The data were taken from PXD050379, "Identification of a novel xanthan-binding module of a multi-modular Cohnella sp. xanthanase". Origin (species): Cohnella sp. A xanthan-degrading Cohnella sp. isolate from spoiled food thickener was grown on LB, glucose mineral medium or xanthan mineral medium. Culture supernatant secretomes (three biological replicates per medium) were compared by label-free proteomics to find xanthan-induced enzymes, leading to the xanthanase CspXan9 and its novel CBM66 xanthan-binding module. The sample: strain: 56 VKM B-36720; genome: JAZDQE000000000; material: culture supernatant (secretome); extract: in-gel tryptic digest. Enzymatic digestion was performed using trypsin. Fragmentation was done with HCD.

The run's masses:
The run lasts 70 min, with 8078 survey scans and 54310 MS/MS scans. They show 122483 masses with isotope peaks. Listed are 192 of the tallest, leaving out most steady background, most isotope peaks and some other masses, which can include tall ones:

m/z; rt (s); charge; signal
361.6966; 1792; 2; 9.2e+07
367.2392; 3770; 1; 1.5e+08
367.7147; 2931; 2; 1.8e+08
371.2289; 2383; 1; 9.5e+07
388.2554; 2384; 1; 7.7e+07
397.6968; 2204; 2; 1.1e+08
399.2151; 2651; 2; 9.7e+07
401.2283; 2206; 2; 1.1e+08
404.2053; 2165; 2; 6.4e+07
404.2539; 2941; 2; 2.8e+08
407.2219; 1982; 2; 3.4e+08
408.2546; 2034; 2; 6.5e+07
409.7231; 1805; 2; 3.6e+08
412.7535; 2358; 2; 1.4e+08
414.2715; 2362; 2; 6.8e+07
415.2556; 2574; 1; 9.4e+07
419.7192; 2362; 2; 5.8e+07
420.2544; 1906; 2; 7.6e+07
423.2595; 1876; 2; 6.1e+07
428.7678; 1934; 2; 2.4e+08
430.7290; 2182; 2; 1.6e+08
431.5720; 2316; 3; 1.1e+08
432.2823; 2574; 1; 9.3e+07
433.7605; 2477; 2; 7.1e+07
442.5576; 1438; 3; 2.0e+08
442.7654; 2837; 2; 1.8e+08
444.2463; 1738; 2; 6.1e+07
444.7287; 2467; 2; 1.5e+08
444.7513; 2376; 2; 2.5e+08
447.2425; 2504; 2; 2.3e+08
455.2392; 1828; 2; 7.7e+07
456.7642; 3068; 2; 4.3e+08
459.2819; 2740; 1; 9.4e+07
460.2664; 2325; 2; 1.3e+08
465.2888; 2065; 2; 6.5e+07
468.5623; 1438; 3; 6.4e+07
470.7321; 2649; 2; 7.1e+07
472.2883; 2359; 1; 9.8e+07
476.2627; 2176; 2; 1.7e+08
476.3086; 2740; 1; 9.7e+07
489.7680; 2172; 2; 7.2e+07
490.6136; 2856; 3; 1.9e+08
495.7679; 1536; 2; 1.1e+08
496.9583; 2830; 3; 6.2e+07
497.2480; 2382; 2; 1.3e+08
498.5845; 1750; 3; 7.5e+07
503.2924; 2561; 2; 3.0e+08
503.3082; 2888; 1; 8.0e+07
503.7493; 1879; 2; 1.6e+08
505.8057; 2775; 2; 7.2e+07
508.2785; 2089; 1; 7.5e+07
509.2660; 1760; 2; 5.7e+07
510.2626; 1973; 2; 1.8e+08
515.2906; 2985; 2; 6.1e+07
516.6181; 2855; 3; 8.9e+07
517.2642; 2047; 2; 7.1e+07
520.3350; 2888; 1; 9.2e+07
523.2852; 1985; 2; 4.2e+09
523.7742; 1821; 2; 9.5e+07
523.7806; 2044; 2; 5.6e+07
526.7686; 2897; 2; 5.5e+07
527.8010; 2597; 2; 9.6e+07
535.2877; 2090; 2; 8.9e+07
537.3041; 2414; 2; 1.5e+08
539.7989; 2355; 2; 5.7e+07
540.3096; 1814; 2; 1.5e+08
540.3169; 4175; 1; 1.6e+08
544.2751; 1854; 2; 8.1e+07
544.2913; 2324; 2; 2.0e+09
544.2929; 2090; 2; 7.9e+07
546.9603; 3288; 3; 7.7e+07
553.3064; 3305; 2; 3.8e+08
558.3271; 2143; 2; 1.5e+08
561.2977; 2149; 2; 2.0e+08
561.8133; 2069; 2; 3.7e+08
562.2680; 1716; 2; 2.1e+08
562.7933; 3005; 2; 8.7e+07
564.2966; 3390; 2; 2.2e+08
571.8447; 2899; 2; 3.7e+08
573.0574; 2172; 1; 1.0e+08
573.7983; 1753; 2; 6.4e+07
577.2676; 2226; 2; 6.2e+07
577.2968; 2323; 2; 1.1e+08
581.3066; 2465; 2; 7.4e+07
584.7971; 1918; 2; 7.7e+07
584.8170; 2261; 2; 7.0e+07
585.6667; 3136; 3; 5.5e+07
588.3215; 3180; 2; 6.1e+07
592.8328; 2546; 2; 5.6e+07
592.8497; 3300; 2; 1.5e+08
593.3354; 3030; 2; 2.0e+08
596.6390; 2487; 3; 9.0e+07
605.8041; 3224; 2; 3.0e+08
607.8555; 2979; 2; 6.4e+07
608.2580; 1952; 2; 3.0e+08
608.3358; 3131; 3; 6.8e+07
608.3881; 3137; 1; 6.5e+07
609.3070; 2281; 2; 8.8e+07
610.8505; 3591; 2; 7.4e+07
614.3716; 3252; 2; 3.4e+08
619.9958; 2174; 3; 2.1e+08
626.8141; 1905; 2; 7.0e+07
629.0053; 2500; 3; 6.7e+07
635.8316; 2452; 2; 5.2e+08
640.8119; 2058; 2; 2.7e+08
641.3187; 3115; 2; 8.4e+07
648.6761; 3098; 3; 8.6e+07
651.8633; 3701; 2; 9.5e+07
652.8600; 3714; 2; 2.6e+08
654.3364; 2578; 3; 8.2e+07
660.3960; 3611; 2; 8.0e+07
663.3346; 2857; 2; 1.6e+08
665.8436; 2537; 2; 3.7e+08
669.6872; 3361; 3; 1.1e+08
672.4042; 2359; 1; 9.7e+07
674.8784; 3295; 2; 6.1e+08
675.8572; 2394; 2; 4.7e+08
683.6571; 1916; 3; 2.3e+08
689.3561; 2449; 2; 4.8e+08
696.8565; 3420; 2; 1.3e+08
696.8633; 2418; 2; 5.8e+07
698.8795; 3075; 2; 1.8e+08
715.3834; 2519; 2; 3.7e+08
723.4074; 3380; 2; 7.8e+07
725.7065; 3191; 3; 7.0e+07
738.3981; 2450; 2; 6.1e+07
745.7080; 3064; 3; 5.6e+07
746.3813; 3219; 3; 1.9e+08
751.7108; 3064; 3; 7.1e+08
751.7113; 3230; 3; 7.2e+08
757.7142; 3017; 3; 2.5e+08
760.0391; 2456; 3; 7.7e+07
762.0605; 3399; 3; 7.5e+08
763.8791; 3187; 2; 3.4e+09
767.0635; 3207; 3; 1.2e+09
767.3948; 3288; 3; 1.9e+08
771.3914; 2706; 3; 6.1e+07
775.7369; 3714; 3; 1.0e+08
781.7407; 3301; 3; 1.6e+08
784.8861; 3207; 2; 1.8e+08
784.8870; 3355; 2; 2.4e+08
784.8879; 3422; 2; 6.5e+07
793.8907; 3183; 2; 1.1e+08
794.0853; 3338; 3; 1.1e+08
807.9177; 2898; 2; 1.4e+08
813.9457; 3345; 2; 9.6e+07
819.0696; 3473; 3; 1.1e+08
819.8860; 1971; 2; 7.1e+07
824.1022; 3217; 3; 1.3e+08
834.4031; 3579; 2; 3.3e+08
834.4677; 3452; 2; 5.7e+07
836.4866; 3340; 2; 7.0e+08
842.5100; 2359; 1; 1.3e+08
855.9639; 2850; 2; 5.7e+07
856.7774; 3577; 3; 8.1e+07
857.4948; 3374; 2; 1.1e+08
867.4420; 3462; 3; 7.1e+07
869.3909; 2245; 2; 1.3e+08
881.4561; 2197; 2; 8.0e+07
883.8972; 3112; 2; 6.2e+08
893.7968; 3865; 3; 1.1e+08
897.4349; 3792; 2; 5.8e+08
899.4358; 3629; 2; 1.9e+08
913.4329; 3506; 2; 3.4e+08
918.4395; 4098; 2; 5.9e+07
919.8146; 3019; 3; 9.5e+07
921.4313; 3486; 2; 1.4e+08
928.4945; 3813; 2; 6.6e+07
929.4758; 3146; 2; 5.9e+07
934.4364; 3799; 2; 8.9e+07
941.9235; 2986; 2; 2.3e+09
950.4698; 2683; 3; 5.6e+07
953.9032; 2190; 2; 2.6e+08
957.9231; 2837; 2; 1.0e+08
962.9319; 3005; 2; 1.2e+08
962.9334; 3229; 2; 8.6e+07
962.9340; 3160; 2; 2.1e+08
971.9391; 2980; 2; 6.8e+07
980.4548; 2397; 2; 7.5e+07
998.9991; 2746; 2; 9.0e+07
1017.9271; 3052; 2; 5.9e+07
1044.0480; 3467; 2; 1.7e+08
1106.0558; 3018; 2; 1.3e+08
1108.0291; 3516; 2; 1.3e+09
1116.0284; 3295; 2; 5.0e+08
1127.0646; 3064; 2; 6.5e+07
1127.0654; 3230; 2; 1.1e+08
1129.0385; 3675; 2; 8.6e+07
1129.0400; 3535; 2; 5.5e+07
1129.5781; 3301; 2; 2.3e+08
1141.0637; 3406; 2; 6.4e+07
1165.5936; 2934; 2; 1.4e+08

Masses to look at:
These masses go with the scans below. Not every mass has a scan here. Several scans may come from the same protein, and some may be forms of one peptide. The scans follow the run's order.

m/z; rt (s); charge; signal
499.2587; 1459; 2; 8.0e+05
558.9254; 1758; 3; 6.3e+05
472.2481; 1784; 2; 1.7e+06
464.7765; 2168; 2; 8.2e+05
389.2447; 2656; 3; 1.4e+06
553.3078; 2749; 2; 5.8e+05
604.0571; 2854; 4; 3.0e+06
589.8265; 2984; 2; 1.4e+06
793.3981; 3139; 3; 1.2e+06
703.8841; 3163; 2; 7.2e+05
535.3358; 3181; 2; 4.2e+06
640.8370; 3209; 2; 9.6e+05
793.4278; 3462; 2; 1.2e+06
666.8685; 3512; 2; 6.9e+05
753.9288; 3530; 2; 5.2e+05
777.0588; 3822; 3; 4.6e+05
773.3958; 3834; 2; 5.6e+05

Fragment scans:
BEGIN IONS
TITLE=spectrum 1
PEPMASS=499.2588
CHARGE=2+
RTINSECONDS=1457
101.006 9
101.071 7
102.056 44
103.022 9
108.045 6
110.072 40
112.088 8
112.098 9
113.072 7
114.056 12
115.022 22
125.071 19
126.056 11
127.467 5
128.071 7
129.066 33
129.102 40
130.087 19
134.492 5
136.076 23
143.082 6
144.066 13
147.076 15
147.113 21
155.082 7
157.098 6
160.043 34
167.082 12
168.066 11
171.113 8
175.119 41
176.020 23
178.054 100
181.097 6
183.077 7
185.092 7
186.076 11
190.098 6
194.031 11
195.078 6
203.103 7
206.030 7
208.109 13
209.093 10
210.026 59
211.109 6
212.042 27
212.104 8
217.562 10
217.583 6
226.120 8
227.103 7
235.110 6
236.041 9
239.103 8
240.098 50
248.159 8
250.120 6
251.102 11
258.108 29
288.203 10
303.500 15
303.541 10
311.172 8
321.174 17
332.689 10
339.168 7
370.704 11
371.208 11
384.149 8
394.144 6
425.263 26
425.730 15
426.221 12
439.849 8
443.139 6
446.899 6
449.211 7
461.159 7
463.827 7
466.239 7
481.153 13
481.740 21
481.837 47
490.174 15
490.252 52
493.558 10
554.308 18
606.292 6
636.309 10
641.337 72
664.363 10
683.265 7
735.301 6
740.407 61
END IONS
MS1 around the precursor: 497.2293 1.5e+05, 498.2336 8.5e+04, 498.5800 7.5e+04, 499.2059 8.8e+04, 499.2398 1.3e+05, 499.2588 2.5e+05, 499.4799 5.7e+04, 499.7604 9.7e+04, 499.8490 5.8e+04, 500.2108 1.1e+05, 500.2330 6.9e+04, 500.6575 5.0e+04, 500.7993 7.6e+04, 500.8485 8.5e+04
Fragment assignments: y1 +R 175.12, y2 +I 288.20, y3 +H 425.26, y4 +E 554.31, y5 +S 641.34, y5^2 321.17, y6 +V 740.41, y6^2 370.70, b2 +EQ 258.11, y7-H2O^2 425.73, y7-NH3^2 426.22, b2-H2O 240.10, b3-H2O 339.17, a1 102.06, parent-H2O^2 490.25, imm(Q) 101.07, imm(H) 110.07, imm(R-NH3) 112.09
Best hit: EQVSEHIR
Chance of being right: 99%
Next best: none found
Protein: Aldo/keto reductase (KB449_23065, A0ABT6TM01, Cohnella hashimotonis)

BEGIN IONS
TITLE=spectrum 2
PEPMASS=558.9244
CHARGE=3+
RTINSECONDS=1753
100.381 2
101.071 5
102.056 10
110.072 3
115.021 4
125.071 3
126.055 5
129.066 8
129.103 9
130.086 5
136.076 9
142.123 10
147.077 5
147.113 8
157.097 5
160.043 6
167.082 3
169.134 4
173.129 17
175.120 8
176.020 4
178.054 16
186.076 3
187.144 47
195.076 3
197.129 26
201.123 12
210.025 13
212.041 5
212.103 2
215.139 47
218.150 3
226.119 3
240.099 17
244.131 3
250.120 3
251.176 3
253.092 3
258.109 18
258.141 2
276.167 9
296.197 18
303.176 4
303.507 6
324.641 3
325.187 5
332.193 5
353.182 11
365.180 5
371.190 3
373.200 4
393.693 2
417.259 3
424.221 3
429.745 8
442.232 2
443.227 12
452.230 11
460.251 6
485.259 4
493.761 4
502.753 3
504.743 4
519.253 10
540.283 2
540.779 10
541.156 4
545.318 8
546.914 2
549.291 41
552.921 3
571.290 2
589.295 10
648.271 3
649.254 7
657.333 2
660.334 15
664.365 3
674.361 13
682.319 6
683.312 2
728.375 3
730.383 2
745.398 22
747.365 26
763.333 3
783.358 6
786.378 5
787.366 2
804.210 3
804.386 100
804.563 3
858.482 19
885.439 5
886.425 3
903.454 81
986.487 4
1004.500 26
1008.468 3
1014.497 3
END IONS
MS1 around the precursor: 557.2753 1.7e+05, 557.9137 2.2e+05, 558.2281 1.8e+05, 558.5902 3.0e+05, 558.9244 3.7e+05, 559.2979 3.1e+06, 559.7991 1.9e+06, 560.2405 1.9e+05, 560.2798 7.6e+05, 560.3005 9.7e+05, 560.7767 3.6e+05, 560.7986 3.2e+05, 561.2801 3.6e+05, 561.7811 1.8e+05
Fragment assignments: y1 +R 175.12, y2 +Q 303.18, y4 +SE 519.25, y5 +Y 682.32, y6 +T 783.36, y8 +PQ 1008.47, y8^2 504.74, b7 763.33, b6-H2O 648.27, b6-NH3 649.25, b6-H2O^2 324.64, a1 101.07, parent-NH3^3 552.92, imm(E) 102.06, imm(H) 110.07, imm(Y) 136.08
Best hit: QGDIHDPQTYSEQR with an M+1 precursor
Chance of being right: 65%
Next best: something else (prob. 35%)
Protein: Aldo/keto reductase (KB449_23065, A0ABT6TM01, Cohnella hashimotonis), if the peptide is right

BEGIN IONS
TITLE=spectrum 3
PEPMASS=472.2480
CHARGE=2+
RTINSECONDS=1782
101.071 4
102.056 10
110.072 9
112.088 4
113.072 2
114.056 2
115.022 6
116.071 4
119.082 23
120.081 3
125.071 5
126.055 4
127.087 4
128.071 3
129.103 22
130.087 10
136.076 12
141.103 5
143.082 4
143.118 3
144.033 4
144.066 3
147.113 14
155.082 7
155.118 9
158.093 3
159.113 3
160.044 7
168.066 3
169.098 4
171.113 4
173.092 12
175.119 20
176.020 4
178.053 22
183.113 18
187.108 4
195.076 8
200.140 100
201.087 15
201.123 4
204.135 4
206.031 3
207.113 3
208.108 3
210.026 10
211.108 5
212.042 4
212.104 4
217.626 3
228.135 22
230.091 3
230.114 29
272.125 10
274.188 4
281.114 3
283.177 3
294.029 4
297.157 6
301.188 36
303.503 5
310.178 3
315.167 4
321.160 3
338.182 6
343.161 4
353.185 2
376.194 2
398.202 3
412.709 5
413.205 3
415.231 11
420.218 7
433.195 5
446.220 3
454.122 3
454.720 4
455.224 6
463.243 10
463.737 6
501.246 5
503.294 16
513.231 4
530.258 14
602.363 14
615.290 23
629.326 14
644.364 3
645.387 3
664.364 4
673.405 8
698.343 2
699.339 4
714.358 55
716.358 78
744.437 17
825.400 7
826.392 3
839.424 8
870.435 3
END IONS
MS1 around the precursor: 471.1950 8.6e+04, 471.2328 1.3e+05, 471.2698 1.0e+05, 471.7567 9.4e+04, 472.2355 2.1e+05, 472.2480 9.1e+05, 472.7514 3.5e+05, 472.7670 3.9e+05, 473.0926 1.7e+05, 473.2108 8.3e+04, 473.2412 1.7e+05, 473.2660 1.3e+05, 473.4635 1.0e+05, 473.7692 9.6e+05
Fragment assignments: y1 +K 147.11, y2 +G 204.14, y3 +P 301.19, y4 +N 415.23, y5 +D 530.26, y6 +V 629.33, y7 +S 716.36, b2 +NL 228.14, b3 +S 315.17, y1-H2O 129.10, y1-NH3 130.09, y2-NH3 187.11, y3-H2O 283.18, y4-NH3 398.20, y5-NH3 513.23, y7-H2O 698.34, y7-NH3 699.34, b2-NH3 211.11, b3-H2O 297.16, a2 200.14, parent-H2O^2 463.24, parent-NH3^2 463.74
Best hit: NLSVDNPGK
Chance of being right: 99%
Next best: none found
Protein: ATP synthase subunit a (atpB, A0ABT6TTQ4, Cohnella hashimotonis)

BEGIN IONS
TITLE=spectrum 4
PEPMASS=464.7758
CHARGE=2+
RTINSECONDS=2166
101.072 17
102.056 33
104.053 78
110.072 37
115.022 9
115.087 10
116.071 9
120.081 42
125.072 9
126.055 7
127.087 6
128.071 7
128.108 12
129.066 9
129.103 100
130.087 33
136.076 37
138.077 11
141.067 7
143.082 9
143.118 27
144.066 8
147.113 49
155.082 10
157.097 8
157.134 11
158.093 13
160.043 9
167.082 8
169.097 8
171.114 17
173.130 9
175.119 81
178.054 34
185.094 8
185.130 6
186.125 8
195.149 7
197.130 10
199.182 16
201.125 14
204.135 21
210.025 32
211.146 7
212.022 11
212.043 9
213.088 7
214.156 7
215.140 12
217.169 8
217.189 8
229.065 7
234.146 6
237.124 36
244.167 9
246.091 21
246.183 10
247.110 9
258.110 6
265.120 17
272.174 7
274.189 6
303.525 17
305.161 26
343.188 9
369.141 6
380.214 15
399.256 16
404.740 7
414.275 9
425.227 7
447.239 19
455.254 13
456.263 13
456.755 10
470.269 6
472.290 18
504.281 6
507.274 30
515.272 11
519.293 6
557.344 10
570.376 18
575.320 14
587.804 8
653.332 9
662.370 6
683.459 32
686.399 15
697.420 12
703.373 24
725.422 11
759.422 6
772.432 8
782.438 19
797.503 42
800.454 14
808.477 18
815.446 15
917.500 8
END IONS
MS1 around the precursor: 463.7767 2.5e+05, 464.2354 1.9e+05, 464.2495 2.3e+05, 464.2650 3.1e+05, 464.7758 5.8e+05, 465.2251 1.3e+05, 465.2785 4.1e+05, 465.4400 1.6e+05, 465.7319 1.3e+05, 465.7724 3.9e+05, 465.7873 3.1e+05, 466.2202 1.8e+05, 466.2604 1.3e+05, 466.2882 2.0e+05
Fragment assignments: y1 +K 147.11, y2 +G 204.14, y4 +PL 414.28, y5 +R 570.38, y6 +L 683.46, y7 +N 797.50, y7^2 399.26, b2 +MN 246.09, b4 +LR 515.27, b6 +PL 725.42, b7 +G 782.44, y1-H2O 129.10, y1-NH3 130.09, y2-H2O 186.13, b2-NH3 229.07, a6 697.42, parent-NH3^2 456.26, imm(M) 104.05
Best hit: MNLRPLGK
Chance of being right: 99%
Next best: none found
Protein: Aldo/keto reductase (KB449_23065, A0ABT6TM01, Cohnella hashimotonis)

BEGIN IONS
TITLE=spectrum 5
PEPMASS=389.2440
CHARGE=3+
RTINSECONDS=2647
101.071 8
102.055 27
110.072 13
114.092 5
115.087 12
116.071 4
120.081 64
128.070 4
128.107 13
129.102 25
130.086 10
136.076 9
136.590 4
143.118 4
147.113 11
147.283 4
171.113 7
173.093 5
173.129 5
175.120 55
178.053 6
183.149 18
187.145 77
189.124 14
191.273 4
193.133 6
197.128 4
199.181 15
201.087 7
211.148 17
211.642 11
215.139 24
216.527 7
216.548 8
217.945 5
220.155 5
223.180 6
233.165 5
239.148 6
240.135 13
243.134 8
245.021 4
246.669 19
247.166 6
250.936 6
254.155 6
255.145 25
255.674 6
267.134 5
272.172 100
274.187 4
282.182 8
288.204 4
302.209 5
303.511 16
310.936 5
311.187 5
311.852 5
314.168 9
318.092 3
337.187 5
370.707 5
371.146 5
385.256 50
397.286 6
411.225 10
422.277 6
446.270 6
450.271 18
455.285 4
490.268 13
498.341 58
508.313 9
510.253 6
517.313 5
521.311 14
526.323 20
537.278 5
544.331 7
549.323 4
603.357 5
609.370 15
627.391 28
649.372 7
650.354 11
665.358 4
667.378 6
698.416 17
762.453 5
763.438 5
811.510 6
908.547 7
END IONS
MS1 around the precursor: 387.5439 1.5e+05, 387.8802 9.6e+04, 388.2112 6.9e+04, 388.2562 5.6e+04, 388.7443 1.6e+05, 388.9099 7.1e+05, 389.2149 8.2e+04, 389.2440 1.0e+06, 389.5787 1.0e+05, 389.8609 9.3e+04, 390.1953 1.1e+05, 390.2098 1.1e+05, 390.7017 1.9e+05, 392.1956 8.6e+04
Fragment assignments: y1 +R 175.12, y2 +P 272.17, y2^2 136.59, y3 +L 385.26, y3^2 193.13, y4 +L 498.34, y5 +E 627.39, y6 +A 698.42, y7 +I 811.51, y8 +P 908.55, b6 667.38, y2-NH3 255.15, y5-H2O 609.37, y8-NH3^2 446.27, b2-H2O 239.15, b2-NH3 240.14, b3-NH3 337.19, b4-NH3 450.27, b5-NH3 521.31, b6-H2O 649.37, b6-NH3 650.35, b7-H2O 762.45, b7-NH3 763.44, a1 101.07, internal-AE-CO 173.09, internal-AE 201.09, internal-EL-CO 215.14, internal-EL 243.13, internal-PIA 282.18, internal-PIAE 411.23, imm(E) 102.06
Best hit: QKPIAELLPR with an M+1 precursor
Chance of being right: 99%
Next best: none found
Protein: Aldo/keto reductase (KB449_23065, A0ABT6TM01, Cohnella hashimotonis)

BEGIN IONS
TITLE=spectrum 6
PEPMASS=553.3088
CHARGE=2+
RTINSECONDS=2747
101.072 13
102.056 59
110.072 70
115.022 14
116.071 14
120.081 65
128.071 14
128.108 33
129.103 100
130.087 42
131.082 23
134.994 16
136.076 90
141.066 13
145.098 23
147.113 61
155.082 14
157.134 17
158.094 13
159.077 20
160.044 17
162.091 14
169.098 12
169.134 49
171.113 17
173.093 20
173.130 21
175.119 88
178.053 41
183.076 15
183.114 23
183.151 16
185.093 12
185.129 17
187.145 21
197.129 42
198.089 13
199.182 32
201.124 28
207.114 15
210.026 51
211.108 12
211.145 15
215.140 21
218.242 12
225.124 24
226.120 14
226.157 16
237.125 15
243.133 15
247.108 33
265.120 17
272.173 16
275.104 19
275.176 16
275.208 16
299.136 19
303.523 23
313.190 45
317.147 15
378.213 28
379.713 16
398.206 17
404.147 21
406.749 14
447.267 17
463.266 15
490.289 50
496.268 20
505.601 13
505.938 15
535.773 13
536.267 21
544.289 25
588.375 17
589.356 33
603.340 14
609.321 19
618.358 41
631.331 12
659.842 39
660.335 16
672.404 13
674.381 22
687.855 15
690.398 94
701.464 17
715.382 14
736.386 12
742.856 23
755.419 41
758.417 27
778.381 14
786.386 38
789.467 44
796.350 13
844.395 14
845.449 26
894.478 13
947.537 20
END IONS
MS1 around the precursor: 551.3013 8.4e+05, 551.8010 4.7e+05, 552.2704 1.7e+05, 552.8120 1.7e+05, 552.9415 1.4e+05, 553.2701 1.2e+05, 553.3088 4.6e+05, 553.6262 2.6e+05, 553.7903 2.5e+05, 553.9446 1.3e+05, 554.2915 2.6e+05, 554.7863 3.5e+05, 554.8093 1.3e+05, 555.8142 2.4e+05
Fragment assignments: y1 +R 175.12, y5 589.36, y6 +T 690.40, y7 +V 789.47, y9 +GT 947.54, b2 +GT 159.08, b4 +GT 317.15, y1-NH3 158.09, b2-H2O 141.07, b3-H2O 198.09, b4-H2O 299.14, b5-H2O 398.21, a2 131.08
Best hit: GTGTVTVALMR
Chance of being right: 99%
Next best: none found
Protein: YmfQ family protein (KB449_26405, A0ABT6TNT4, Cohnella hashimotonis)

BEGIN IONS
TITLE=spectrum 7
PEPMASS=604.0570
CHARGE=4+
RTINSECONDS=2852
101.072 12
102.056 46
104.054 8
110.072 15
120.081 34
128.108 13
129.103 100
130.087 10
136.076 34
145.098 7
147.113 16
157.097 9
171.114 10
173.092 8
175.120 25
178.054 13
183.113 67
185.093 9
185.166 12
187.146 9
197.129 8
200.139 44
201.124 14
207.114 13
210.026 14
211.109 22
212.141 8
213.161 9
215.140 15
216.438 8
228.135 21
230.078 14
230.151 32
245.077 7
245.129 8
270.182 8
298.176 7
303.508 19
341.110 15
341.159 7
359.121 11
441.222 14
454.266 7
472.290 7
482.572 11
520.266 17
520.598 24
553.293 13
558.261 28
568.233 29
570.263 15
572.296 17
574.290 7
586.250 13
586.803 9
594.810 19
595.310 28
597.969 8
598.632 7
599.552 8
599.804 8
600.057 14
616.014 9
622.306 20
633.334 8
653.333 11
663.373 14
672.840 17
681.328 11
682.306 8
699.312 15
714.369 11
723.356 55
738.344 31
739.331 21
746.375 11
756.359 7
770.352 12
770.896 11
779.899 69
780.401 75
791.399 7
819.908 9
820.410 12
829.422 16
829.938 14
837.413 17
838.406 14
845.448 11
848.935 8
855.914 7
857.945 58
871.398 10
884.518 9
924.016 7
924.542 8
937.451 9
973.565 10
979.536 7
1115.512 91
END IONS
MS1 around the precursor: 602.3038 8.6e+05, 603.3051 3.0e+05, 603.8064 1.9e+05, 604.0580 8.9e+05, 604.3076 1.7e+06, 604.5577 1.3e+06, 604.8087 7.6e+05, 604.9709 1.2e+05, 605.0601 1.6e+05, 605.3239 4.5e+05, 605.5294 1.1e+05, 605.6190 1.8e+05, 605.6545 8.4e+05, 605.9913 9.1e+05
Fragment assignments: y1 +R 175.12, y3 +HE 441.22, y4 +E 570.26, y5 +E 699.31, y6 +A 770.35, y7 +T 871.40, y9 +PF 1115.51, y9^2 558.26, y10^2 +K 622.31, y12^2 +AM 723.36, y12^3 482.57, y13^2 +L 779.90, y13^3 520.27, y14^2 +V 829.42, y14^3 553.29, y15^3 +G 572.30, b2 +QV 228.14, b5 +EDN 586.25, b7 +LG 756.36, b16^2 857.95, y5-H2O^2 341.16, y13-H2O^2 770.90, y14-H2O^2 820.41, b2-NH3 211.11, b5-H2O 568.23, b6-H2O 681.33, b6-NH3 682.31, b7-H2O 738.34, b7-NH3 739.33, b8-H2O 837.41, b8-NH3 838.41, b16-H2O^2 848.94, a1 101.07, a2 200.14, parent-H2O^4 599.55, parent-NH3^4 599.80, internal-GV-CO 129.10, internal-TA-CO 145.10, internal-GV 157.10, internal-LG 171.11, internal-TA 173.09, internal-VL-CO 185.17, internal-VL 213.16, internal-DN 230.08, internal-ED 245.08, internal-PF 245.13, internal-LGV 270.18, internal-EDN-H2O 341.11, internal-EDN 359.12, imm(E) 102.06, imm(M) 104.05, imm(H) 110.07, imm(F) 120.08, y13^3 M+1 520.60, parent-NH3^4 M+1 600.06, y13^2 M+1 780.40
Best hit: QVEDNLGVLAMKPFTAEEHER
Chance of being right: 99%
Next best: none found
Protein: Aldo/keto reductase (KB449_23065, A0ABT6TM01, Cohnella hashimotonis)

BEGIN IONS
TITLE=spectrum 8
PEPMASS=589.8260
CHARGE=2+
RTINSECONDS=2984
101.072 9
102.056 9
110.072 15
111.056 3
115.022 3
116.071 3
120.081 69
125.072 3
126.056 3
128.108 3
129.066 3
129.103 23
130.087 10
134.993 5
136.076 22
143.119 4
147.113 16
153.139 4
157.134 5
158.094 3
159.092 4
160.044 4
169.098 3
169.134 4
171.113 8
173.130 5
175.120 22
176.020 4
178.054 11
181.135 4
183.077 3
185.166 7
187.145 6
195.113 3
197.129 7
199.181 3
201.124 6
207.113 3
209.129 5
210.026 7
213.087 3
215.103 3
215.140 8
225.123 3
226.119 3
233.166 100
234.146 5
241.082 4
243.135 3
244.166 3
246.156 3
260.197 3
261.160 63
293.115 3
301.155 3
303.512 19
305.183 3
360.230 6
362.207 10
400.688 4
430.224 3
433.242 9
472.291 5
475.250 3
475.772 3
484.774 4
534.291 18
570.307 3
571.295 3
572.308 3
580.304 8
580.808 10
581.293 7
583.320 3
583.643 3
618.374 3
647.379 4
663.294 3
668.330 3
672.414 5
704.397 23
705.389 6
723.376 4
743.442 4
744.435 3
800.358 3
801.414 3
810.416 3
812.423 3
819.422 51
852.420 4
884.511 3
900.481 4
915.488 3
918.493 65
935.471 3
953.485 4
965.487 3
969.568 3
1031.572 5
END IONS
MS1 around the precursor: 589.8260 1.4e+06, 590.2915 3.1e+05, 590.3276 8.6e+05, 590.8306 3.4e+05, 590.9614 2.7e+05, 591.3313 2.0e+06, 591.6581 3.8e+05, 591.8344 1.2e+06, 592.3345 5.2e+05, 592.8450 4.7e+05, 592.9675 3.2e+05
Fragment assignments: y1 +K 147.11, y2 +S 234.15, y3 +A 305.18, y4 +G 362.21, y5 +A 433.24, y6 +T 534.29, y7 +L 647.38, y8 +G 704.40, y9 +D 819.42, y10 +V 918.49, y11 +L 1031.57, b2 +FL 261.16, b3 +V 360.23, b4 +D 475.25, y1-H2O 129.10, y1-NH3 130.09, y9-H2O 801.41, y10-H2O 900.48, a2 233.17, internal-AG-CO 101.07, internal-AG 129.07, internal-GL-CO 143.12, internal-GL 171.11, internal-LT-CO 187.15, internal-LT-H2O 197.13, internal-VD 215.10, internal-LT 215.14, imm(F) 120.08
Best hit: FLVDGLTAGASK
Chance of being right: 99%
Next best: none found
Protein: Carbohydrate ABC transporter membrane protein 2 (CUT1 family) (DFP98_102305, A0A3D9KNL2, Cohnella phaseoli)

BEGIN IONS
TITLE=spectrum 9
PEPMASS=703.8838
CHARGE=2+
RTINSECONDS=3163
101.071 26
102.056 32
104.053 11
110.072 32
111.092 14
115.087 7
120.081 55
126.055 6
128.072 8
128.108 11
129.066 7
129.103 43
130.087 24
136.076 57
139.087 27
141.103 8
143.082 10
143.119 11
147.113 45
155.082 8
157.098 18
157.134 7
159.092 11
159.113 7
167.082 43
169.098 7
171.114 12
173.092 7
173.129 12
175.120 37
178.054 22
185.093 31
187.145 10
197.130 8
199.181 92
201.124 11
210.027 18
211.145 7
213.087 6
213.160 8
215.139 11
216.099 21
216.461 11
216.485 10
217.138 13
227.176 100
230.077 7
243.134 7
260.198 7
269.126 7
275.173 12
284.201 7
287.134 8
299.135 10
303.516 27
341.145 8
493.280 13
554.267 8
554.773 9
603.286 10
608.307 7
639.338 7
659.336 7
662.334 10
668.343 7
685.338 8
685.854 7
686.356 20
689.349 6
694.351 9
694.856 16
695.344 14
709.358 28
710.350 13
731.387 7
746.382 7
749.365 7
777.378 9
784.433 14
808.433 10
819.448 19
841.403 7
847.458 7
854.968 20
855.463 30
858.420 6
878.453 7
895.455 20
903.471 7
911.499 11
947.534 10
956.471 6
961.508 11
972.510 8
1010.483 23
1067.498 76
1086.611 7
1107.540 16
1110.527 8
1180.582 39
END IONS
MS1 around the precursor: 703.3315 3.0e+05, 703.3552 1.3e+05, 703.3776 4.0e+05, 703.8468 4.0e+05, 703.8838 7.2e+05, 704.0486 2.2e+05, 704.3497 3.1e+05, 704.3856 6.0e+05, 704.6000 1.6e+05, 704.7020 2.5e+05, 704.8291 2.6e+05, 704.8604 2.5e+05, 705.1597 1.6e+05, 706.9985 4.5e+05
Fragment assignments: y1 +K 147.11, y3 +GA 275.17, y5 +FA 493.28, y6 +D 608.31, y7 +T 709.36, y9 +SV 895.46, y10 +D 1010.48, y11 +G 1067.50, y12 +I 1180.58, b2 +IL 227.18, y1-H2O 129.10, y1-NH3 130.09, y2-NH3 201.12, a2 199.18, imm(F) 120.08
Best hit: ILIGDSVTDFAGAK
Chance of being right: 99%
Next best: none found
Protein: 2-hydroxy-3-keto-5-methylthiopentenyl-1-phosphate phosphatase (mtnX, A0ABT6TFB9, Cohnella hashimotonis)

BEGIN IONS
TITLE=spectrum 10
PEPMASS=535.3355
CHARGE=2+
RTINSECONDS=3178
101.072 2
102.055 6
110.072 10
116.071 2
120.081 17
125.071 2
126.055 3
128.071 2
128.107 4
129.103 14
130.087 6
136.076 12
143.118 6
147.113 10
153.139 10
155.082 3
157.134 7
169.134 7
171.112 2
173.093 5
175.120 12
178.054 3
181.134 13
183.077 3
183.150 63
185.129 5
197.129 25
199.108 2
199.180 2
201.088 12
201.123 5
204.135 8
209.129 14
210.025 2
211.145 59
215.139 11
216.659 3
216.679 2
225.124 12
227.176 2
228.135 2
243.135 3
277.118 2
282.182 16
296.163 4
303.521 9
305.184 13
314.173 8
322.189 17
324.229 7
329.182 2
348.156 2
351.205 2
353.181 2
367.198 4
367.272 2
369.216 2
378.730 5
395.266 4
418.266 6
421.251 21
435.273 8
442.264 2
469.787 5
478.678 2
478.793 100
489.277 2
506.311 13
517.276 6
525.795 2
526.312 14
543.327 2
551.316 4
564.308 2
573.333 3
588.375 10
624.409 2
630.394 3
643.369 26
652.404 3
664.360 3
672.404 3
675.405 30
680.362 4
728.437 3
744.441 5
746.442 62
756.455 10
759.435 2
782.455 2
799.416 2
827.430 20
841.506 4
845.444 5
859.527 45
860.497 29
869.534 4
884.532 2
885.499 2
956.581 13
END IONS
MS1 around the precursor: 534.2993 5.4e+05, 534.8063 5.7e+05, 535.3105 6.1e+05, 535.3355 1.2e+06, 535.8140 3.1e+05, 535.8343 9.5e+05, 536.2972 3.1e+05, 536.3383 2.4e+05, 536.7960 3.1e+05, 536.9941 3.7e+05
Fragment assignments: y1 +K 147.11, y2 +G 204.14, y3 +T 305.18, y4 +L 418.27, y6 +GL 588.38, y7 +S 675.41, y8 +A 746.44, y9 +L 859.53, y10 +P 956.58, y10^2 478.79, b2 +LP 211.15, b3 +L 324.23, b4 +A 395.27, b7 +SGL 652.40, y1-H2O 129.10, y1-NH3 130.09, y8-H2O 728.44, y10-H2O^2 469.79, a2 183.15, a4 367.27, a7 624.41, internal-GL-CO 143.12, internal-LA-CO 157.13, internal-GL 171.11, internal-LA 185.13, internal-LT-H2O 197.13, internal-LL-CO 199.18, internal-LT 215.14, internal-LL 227.18, internal-PLA 282.18, internal-LASG 329.18, internal-PLAS 369.22
Best hit: LPLASGLLTGK
Chance of being right: 99%
Next best: none found
Protein: Aldo/keto reductase (KB449_23065, A0ABT6TM01, Cohnella hashimotonis)

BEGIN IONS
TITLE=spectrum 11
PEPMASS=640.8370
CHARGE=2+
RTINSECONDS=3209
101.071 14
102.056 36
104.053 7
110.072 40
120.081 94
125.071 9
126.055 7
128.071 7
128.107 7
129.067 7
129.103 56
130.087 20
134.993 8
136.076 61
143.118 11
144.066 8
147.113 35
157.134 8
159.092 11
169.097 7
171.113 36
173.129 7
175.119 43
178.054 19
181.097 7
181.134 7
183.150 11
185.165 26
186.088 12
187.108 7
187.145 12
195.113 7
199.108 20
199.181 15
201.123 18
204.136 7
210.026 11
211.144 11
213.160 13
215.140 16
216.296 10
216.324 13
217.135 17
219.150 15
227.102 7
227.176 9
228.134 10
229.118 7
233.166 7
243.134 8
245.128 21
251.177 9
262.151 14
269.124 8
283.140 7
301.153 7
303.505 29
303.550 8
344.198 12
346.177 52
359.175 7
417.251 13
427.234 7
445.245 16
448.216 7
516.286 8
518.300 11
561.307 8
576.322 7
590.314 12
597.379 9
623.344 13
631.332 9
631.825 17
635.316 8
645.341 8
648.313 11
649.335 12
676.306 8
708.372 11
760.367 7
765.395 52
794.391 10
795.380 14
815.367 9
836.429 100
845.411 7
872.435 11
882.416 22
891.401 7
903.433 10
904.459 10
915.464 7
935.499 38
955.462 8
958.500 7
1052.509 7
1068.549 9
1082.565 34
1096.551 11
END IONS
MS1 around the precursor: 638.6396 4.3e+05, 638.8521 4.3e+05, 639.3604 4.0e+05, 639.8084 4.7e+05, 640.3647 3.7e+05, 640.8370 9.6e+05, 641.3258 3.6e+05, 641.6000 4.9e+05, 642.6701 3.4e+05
Fragment assignments: y1 +R 175.12, y2 +S 262.15, y4 +GE 448.22, y5 +I 561.31, y6 +F 708.37, y7 +G 765.40, y8 +A 836.43, y9 +V 935.50, y10 +F 1082.57, y11^2 +P 590.31, b2 +TP 199.11, b3 +F 346.18, b4 +V 445.25, b5 +A 516.29, y2-NH3 245.13, b2-H2O 181.10, b4-H2O 427.23, a2 171.11, a4 417.25, parent-H2O^2 631.83, internal-VAG 228.13, internal-PFV 344.20, imm(E) 102.06, imm(F) 120.08
Best hit: TPFVAGFIGESR
Chance of being right: 99%
Next best: none found
Protein: Sulfate ABC transporter ATP-binding protein (cysA, A0ABT6TN03, Cohnella hashimotonis)

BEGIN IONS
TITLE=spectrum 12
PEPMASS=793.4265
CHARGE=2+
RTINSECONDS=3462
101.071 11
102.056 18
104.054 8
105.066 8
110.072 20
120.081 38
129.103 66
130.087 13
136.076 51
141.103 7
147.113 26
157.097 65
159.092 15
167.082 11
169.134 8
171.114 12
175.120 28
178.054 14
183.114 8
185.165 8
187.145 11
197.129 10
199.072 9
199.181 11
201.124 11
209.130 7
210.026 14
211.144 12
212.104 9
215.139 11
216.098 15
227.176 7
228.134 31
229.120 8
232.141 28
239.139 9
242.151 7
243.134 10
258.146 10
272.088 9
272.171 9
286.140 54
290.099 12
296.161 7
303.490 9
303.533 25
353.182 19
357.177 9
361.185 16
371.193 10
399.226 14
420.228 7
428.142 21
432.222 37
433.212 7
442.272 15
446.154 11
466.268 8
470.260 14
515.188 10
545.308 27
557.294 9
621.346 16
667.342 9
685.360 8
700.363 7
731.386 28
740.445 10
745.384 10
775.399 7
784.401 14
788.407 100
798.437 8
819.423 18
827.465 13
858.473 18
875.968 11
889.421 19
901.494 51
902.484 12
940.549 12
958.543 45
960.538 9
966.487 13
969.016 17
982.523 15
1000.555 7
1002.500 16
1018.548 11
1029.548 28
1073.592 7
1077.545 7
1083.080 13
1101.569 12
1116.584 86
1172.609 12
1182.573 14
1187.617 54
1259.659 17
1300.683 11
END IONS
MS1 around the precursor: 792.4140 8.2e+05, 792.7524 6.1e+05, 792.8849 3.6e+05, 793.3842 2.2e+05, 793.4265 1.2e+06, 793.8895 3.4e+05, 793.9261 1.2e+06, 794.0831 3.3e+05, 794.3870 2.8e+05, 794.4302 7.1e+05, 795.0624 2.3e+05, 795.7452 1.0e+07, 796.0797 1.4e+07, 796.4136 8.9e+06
Fragment assignments: y1 +R 175.12, y2 +G 232.14, y3 +E 361.19, y4 +A 432.22, y5 +I 545.31, y6 +W 731.39, y7 +G 788.41, y8 +L 901.49, y9 +Q 1029.55, y10 +S 1116.58, y11 +A 1187.62, b2 +GV 157.10, b3 +E 286.14, b4 +L 399.23, b5 +A 470.26, b6 +S 557.29, b7 +Q 685.36, b8 +L 798.44, b7-H2O 667.34, a2 129.10, a3 258.15, internal-LG 171.11, internal-VE-CO 201.12, internal-EL-CO 215.14, internal-SQ 216.10, internal-VE 229.12, internal-QL 242.15, internal-EL 243.13, internal-IAEG 371.19, imm(Q) 101.07, imm(E) 102.06, imm(W) 159.09
Best hit: GVELASQLGWIAEGR
Chance of being right: 99%
Next best: none found
Protein: Aldo/keto reductase (KB449_23065, A0ABT6TM01, Cohnella hashimotonis)

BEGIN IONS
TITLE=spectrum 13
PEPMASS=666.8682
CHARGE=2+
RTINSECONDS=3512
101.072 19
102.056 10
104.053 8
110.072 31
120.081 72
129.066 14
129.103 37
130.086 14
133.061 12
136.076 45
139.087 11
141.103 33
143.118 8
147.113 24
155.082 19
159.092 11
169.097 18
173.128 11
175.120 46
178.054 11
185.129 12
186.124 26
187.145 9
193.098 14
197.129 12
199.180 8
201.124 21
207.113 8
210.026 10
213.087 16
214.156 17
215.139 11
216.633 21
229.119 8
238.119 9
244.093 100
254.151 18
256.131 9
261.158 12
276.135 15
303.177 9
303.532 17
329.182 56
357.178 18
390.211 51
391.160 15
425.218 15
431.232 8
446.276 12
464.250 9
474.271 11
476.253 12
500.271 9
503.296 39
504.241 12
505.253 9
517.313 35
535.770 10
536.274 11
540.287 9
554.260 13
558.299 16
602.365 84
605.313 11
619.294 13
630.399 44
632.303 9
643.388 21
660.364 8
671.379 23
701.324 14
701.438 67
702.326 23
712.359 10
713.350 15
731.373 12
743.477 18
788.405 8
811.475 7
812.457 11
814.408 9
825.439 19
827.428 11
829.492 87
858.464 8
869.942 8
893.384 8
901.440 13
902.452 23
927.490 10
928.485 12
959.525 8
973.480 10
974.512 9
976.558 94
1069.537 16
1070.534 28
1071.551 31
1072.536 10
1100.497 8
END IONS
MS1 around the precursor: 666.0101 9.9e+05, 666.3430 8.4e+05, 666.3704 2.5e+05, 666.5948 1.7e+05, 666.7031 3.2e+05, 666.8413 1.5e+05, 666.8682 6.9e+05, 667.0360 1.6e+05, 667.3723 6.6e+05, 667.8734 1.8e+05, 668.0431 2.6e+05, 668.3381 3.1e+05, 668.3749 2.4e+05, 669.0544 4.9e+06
Fragment assignments: y1 +R 175.12, y2 +Q 303.18, y3 +S 390.21, y4 +L 503.30, y5 +V 602.37, y6 +V 701.44, y7 +Q 829.49, y8 +F 976.56, b2 +AG 129.07, b3 +D 244.09, b4 +I 357.18, b5 +F 504.24, b6 +Q 632.30, b7 +V 731.37, y7-H2O 811.48, y7-NH3 812.46, y8-NH3 959.53, a2 101.07, a4 329.18, a5 476.25, internal-FQVV 474.27, imm(F) 120.08
Best hit: AGDIFQVVLSQR
Chance of being right: 99%
Next best: none found
Protein: Anthranilate synthase component 1 (trpE, A0ABT6TFZ8, Cohnella hashimotonis)

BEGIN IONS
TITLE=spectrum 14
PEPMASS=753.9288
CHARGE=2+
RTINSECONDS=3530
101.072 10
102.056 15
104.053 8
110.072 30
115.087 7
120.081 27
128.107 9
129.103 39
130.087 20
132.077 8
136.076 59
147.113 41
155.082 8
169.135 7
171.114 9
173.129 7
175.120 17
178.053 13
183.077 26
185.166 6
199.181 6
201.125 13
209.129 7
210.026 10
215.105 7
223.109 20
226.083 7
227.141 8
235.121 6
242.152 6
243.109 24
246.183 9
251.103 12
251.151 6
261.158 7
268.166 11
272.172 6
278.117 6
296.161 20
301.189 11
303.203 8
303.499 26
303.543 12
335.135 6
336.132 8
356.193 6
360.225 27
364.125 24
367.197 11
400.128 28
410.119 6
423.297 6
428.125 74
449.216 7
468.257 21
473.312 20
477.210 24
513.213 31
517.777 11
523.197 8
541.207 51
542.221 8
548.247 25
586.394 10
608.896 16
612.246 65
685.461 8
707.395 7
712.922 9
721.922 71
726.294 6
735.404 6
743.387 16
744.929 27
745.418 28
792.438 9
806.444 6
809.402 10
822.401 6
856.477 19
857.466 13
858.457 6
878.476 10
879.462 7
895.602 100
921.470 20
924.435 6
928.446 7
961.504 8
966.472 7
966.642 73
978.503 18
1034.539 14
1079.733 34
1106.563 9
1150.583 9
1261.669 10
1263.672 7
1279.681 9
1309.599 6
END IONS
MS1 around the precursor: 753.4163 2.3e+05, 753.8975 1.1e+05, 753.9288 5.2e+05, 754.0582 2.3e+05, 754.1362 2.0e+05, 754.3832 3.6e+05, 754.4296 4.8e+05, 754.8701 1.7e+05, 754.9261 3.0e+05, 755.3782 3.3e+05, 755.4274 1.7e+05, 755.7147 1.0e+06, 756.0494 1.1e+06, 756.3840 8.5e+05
Fragment assignments: y1 +K 147.11, y2 +V 246.18, y3 +G 303.20, y4 +G 360.23, y5 +L 473.31, y6 +I 586.39, y7 +V 685.46, y9 +PI 895.60, y10 +A 966.64, y11 +L 1079.73, y12^2 +H 608.90, b3 +[Formyl]-M[Oxidation]DH 428.13, b4 +L 541.21, b5 +A 612.25, b9 1034.54, b9^2 517.78, b12 +LGG 1261.67, y1-H2O 129.10, y1-NH3 130.09, b3-CH4SO 364.13, b3-H2O 410.12, b4-CH4SO 477.21, b4-H2O 523.20, b5-CH4SO 548.25, a3 400.13, a4 513.21, parent-CH4SO^2 721.92, parent-H2O^2 744.93, parent-NH3^2 745.42, internal-LG 171.11, internal-HL 251.15, internal-PIVI 423.30, imm(M) 104.05, imm(H) 110.07
Best hit: [Formyl]-M[Oxidation]DHLAPIVILGGVK
Chance of being right: 85%
Next best: something else (prob. 15%)
Protein: ATP synthase subunit a (atpB, A0ABT6TTQ4, Cohnella hashimotonis)

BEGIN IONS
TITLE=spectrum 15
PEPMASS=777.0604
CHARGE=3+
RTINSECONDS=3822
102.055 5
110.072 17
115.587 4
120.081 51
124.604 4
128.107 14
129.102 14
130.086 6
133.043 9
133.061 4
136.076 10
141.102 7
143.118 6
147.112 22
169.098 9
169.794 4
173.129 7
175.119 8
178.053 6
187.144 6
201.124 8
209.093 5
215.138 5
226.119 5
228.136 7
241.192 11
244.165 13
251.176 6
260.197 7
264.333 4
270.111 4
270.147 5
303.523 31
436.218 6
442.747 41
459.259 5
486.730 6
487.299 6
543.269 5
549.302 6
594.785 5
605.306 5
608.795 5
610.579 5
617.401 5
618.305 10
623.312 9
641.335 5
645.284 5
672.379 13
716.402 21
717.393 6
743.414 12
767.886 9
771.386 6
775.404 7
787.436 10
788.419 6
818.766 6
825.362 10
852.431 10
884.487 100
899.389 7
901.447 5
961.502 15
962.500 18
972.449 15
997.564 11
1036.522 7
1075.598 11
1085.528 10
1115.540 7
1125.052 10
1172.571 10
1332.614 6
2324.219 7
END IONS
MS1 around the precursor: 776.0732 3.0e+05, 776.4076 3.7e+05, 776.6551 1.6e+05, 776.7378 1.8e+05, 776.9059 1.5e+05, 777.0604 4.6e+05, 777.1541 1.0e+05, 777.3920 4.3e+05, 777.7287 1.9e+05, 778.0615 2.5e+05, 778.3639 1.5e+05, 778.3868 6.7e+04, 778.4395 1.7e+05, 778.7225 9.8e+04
Fragment assignments: y1 +K 147.11, y2 +P 244.17, y5 +SGA 459.26, y8 +GTV 716.40, y9 +A 787.44, y10 +P 884.49, y10^2 442.75, y11 +L 997.56, y16^2 788.42, b7 825.36, b8 +F 972.45, b8^2 486.73, b9 +L 1085.53, b9^2 543.27, b10 +S 1172.57, b11 +C[Carbamidomethyl] 1332.61, y1-H2O 129.10, y1-NH3 130.09, b2-H2O 226.12, parent-NH3^3 771.39, internal-PA-CO 141.10, internal-PA 169.10, internal-LS-CO 173.13, internal-LS 201.12, imm(F) 120.08, imm(C(cam)) 133.04
Best hit: DKTFFDAFLSC[Carbamidomethyl]LPAGTVSGAPK
Chance of being right: 99%
Next best: none found
Protein: Anthranilate synthase component 1 (trpE, A0ABT6TFZ8, Cohnella hashimotonis)

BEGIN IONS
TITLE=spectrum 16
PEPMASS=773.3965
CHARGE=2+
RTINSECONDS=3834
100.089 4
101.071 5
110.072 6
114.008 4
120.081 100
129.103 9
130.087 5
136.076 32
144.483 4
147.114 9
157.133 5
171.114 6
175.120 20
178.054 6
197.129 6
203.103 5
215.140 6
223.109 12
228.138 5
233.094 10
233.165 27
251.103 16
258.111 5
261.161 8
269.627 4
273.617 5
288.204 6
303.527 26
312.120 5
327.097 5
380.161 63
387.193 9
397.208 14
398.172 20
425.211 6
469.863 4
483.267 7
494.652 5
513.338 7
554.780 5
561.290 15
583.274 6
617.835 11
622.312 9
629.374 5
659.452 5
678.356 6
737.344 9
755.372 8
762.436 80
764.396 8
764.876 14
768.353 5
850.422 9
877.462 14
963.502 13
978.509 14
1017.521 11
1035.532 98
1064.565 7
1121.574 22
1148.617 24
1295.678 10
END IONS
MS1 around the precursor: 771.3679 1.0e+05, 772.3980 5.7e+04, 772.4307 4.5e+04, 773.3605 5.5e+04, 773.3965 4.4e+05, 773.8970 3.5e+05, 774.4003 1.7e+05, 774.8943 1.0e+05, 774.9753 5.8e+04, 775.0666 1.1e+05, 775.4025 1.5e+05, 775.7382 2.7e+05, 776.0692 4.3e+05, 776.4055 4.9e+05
Fragment assignments: y1 +R 175.12, y2 +L 288.20, y6 762.44, y7 +D 877.46, y8 +T 978.51, y9 +G 1035.53, y10 +I 1148.62, y11 +F 1295.68, b2 +YS 251.10, b3 +F 398.17, y9-H2O 1017.52, b2-H2O 233.09, b3-H2O 380.16, a2 223.11, parent-H2O^2 764.40, parent-NH3^2 764.88, internal-IG 171.11, internal-FI-CO 233.17, internal-FI 261.16, imm(F) 120.08, imm(Y) 136.08
Best hit: YSFIGTDPFMVLR
Chance of being right: 99%
Next best: none found
Protein: Anthranilate synthase component 1 (trpE, A0ABT6TFZ8, Cohnella hashimotonis)

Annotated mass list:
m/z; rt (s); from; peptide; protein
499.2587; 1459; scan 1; EQVSEHIR; Aldo/keto reductase (A0ABT6TM01)
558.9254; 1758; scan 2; QGDIHDPQTYSEQR with an M+1 precursor (uncertain); Aldo/keto reductase (A0ABT6TM01), if the peptide is right
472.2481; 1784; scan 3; NLSVDNPGK; atpB
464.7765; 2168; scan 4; MNLRPLGK; Aldo/keto reductase (A0ABT6TM01)
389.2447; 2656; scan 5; QKPIAELLPR with an M+1 precursor; Aldo/keto reductase (A0ABT6TM01)
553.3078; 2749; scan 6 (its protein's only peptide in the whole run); GTGTVTVALMR; YmfQ family protein (A0ABT6TNT4) (rests on one peptide)
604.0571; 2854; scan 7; QVEDNLGVLAMKPFTAEEHER; Aldo/keto reductase (A0ABT6TM01)
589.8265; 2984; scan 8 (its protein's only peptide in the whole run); FLVDGLTAGASK; Carbohydrate ABC transporter membrane protein 2 (CUT1 family) (A0A3D9KNL2) (rests on one peptide)
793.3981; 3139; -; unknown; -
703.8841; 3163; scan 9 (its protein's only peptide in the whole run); ILIGDSVTDFAGAK; mtnX (rests on one peptide)
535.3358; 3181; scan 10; LPLASGLLTGK; Aldo/keto reductase (A0ABT6TM01)
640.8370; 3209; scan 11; TPFVAGFIGESR; cysA
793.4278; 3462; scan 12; GVELASQLGWIAEGR; Aldo/keto reductase (A0ABT6TM01)
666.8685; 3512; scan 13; AGDIFQVVLSQR; trpE
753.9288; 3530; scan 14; [Formyl]-M[Oxidation]DHLAPIVILGGVK; atpB
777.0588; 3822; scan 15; DKTFFDAFLSC[Carbamidomethyl]LPAGTVSGAPK; trpE
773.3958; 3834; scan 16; YSFIGTDPFMVLR; trpE

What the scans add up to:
- Scans 1, 4, 5, 7, 10 and 12: 6 peptides of Aldo/keto reductase (KB449_23065, A0ABT6TM01, Cohnella hashimotonis). These scans cover residues 1-8, 180-189, 201-211, 247-261, 290-310 and 317-324 of its 327 residues. Scan 2 may belong here too.
- Scans 3 and 14: 2 peptides of ATP synthase subunit a (atpB, A0ABT6TTQ4, Cohnella hashimotonis). These scans cover residues 1-14 and 40-48 of its 251 residues.
- Scans 13, 15 and 16: 3 peptides of Anthranilate synthase component 1 (trpE, A0ABT6TFZ8, Cohnella hashimotonis). These scans cover residues 63-75, 250-261 and 395-416 of its 527 residues.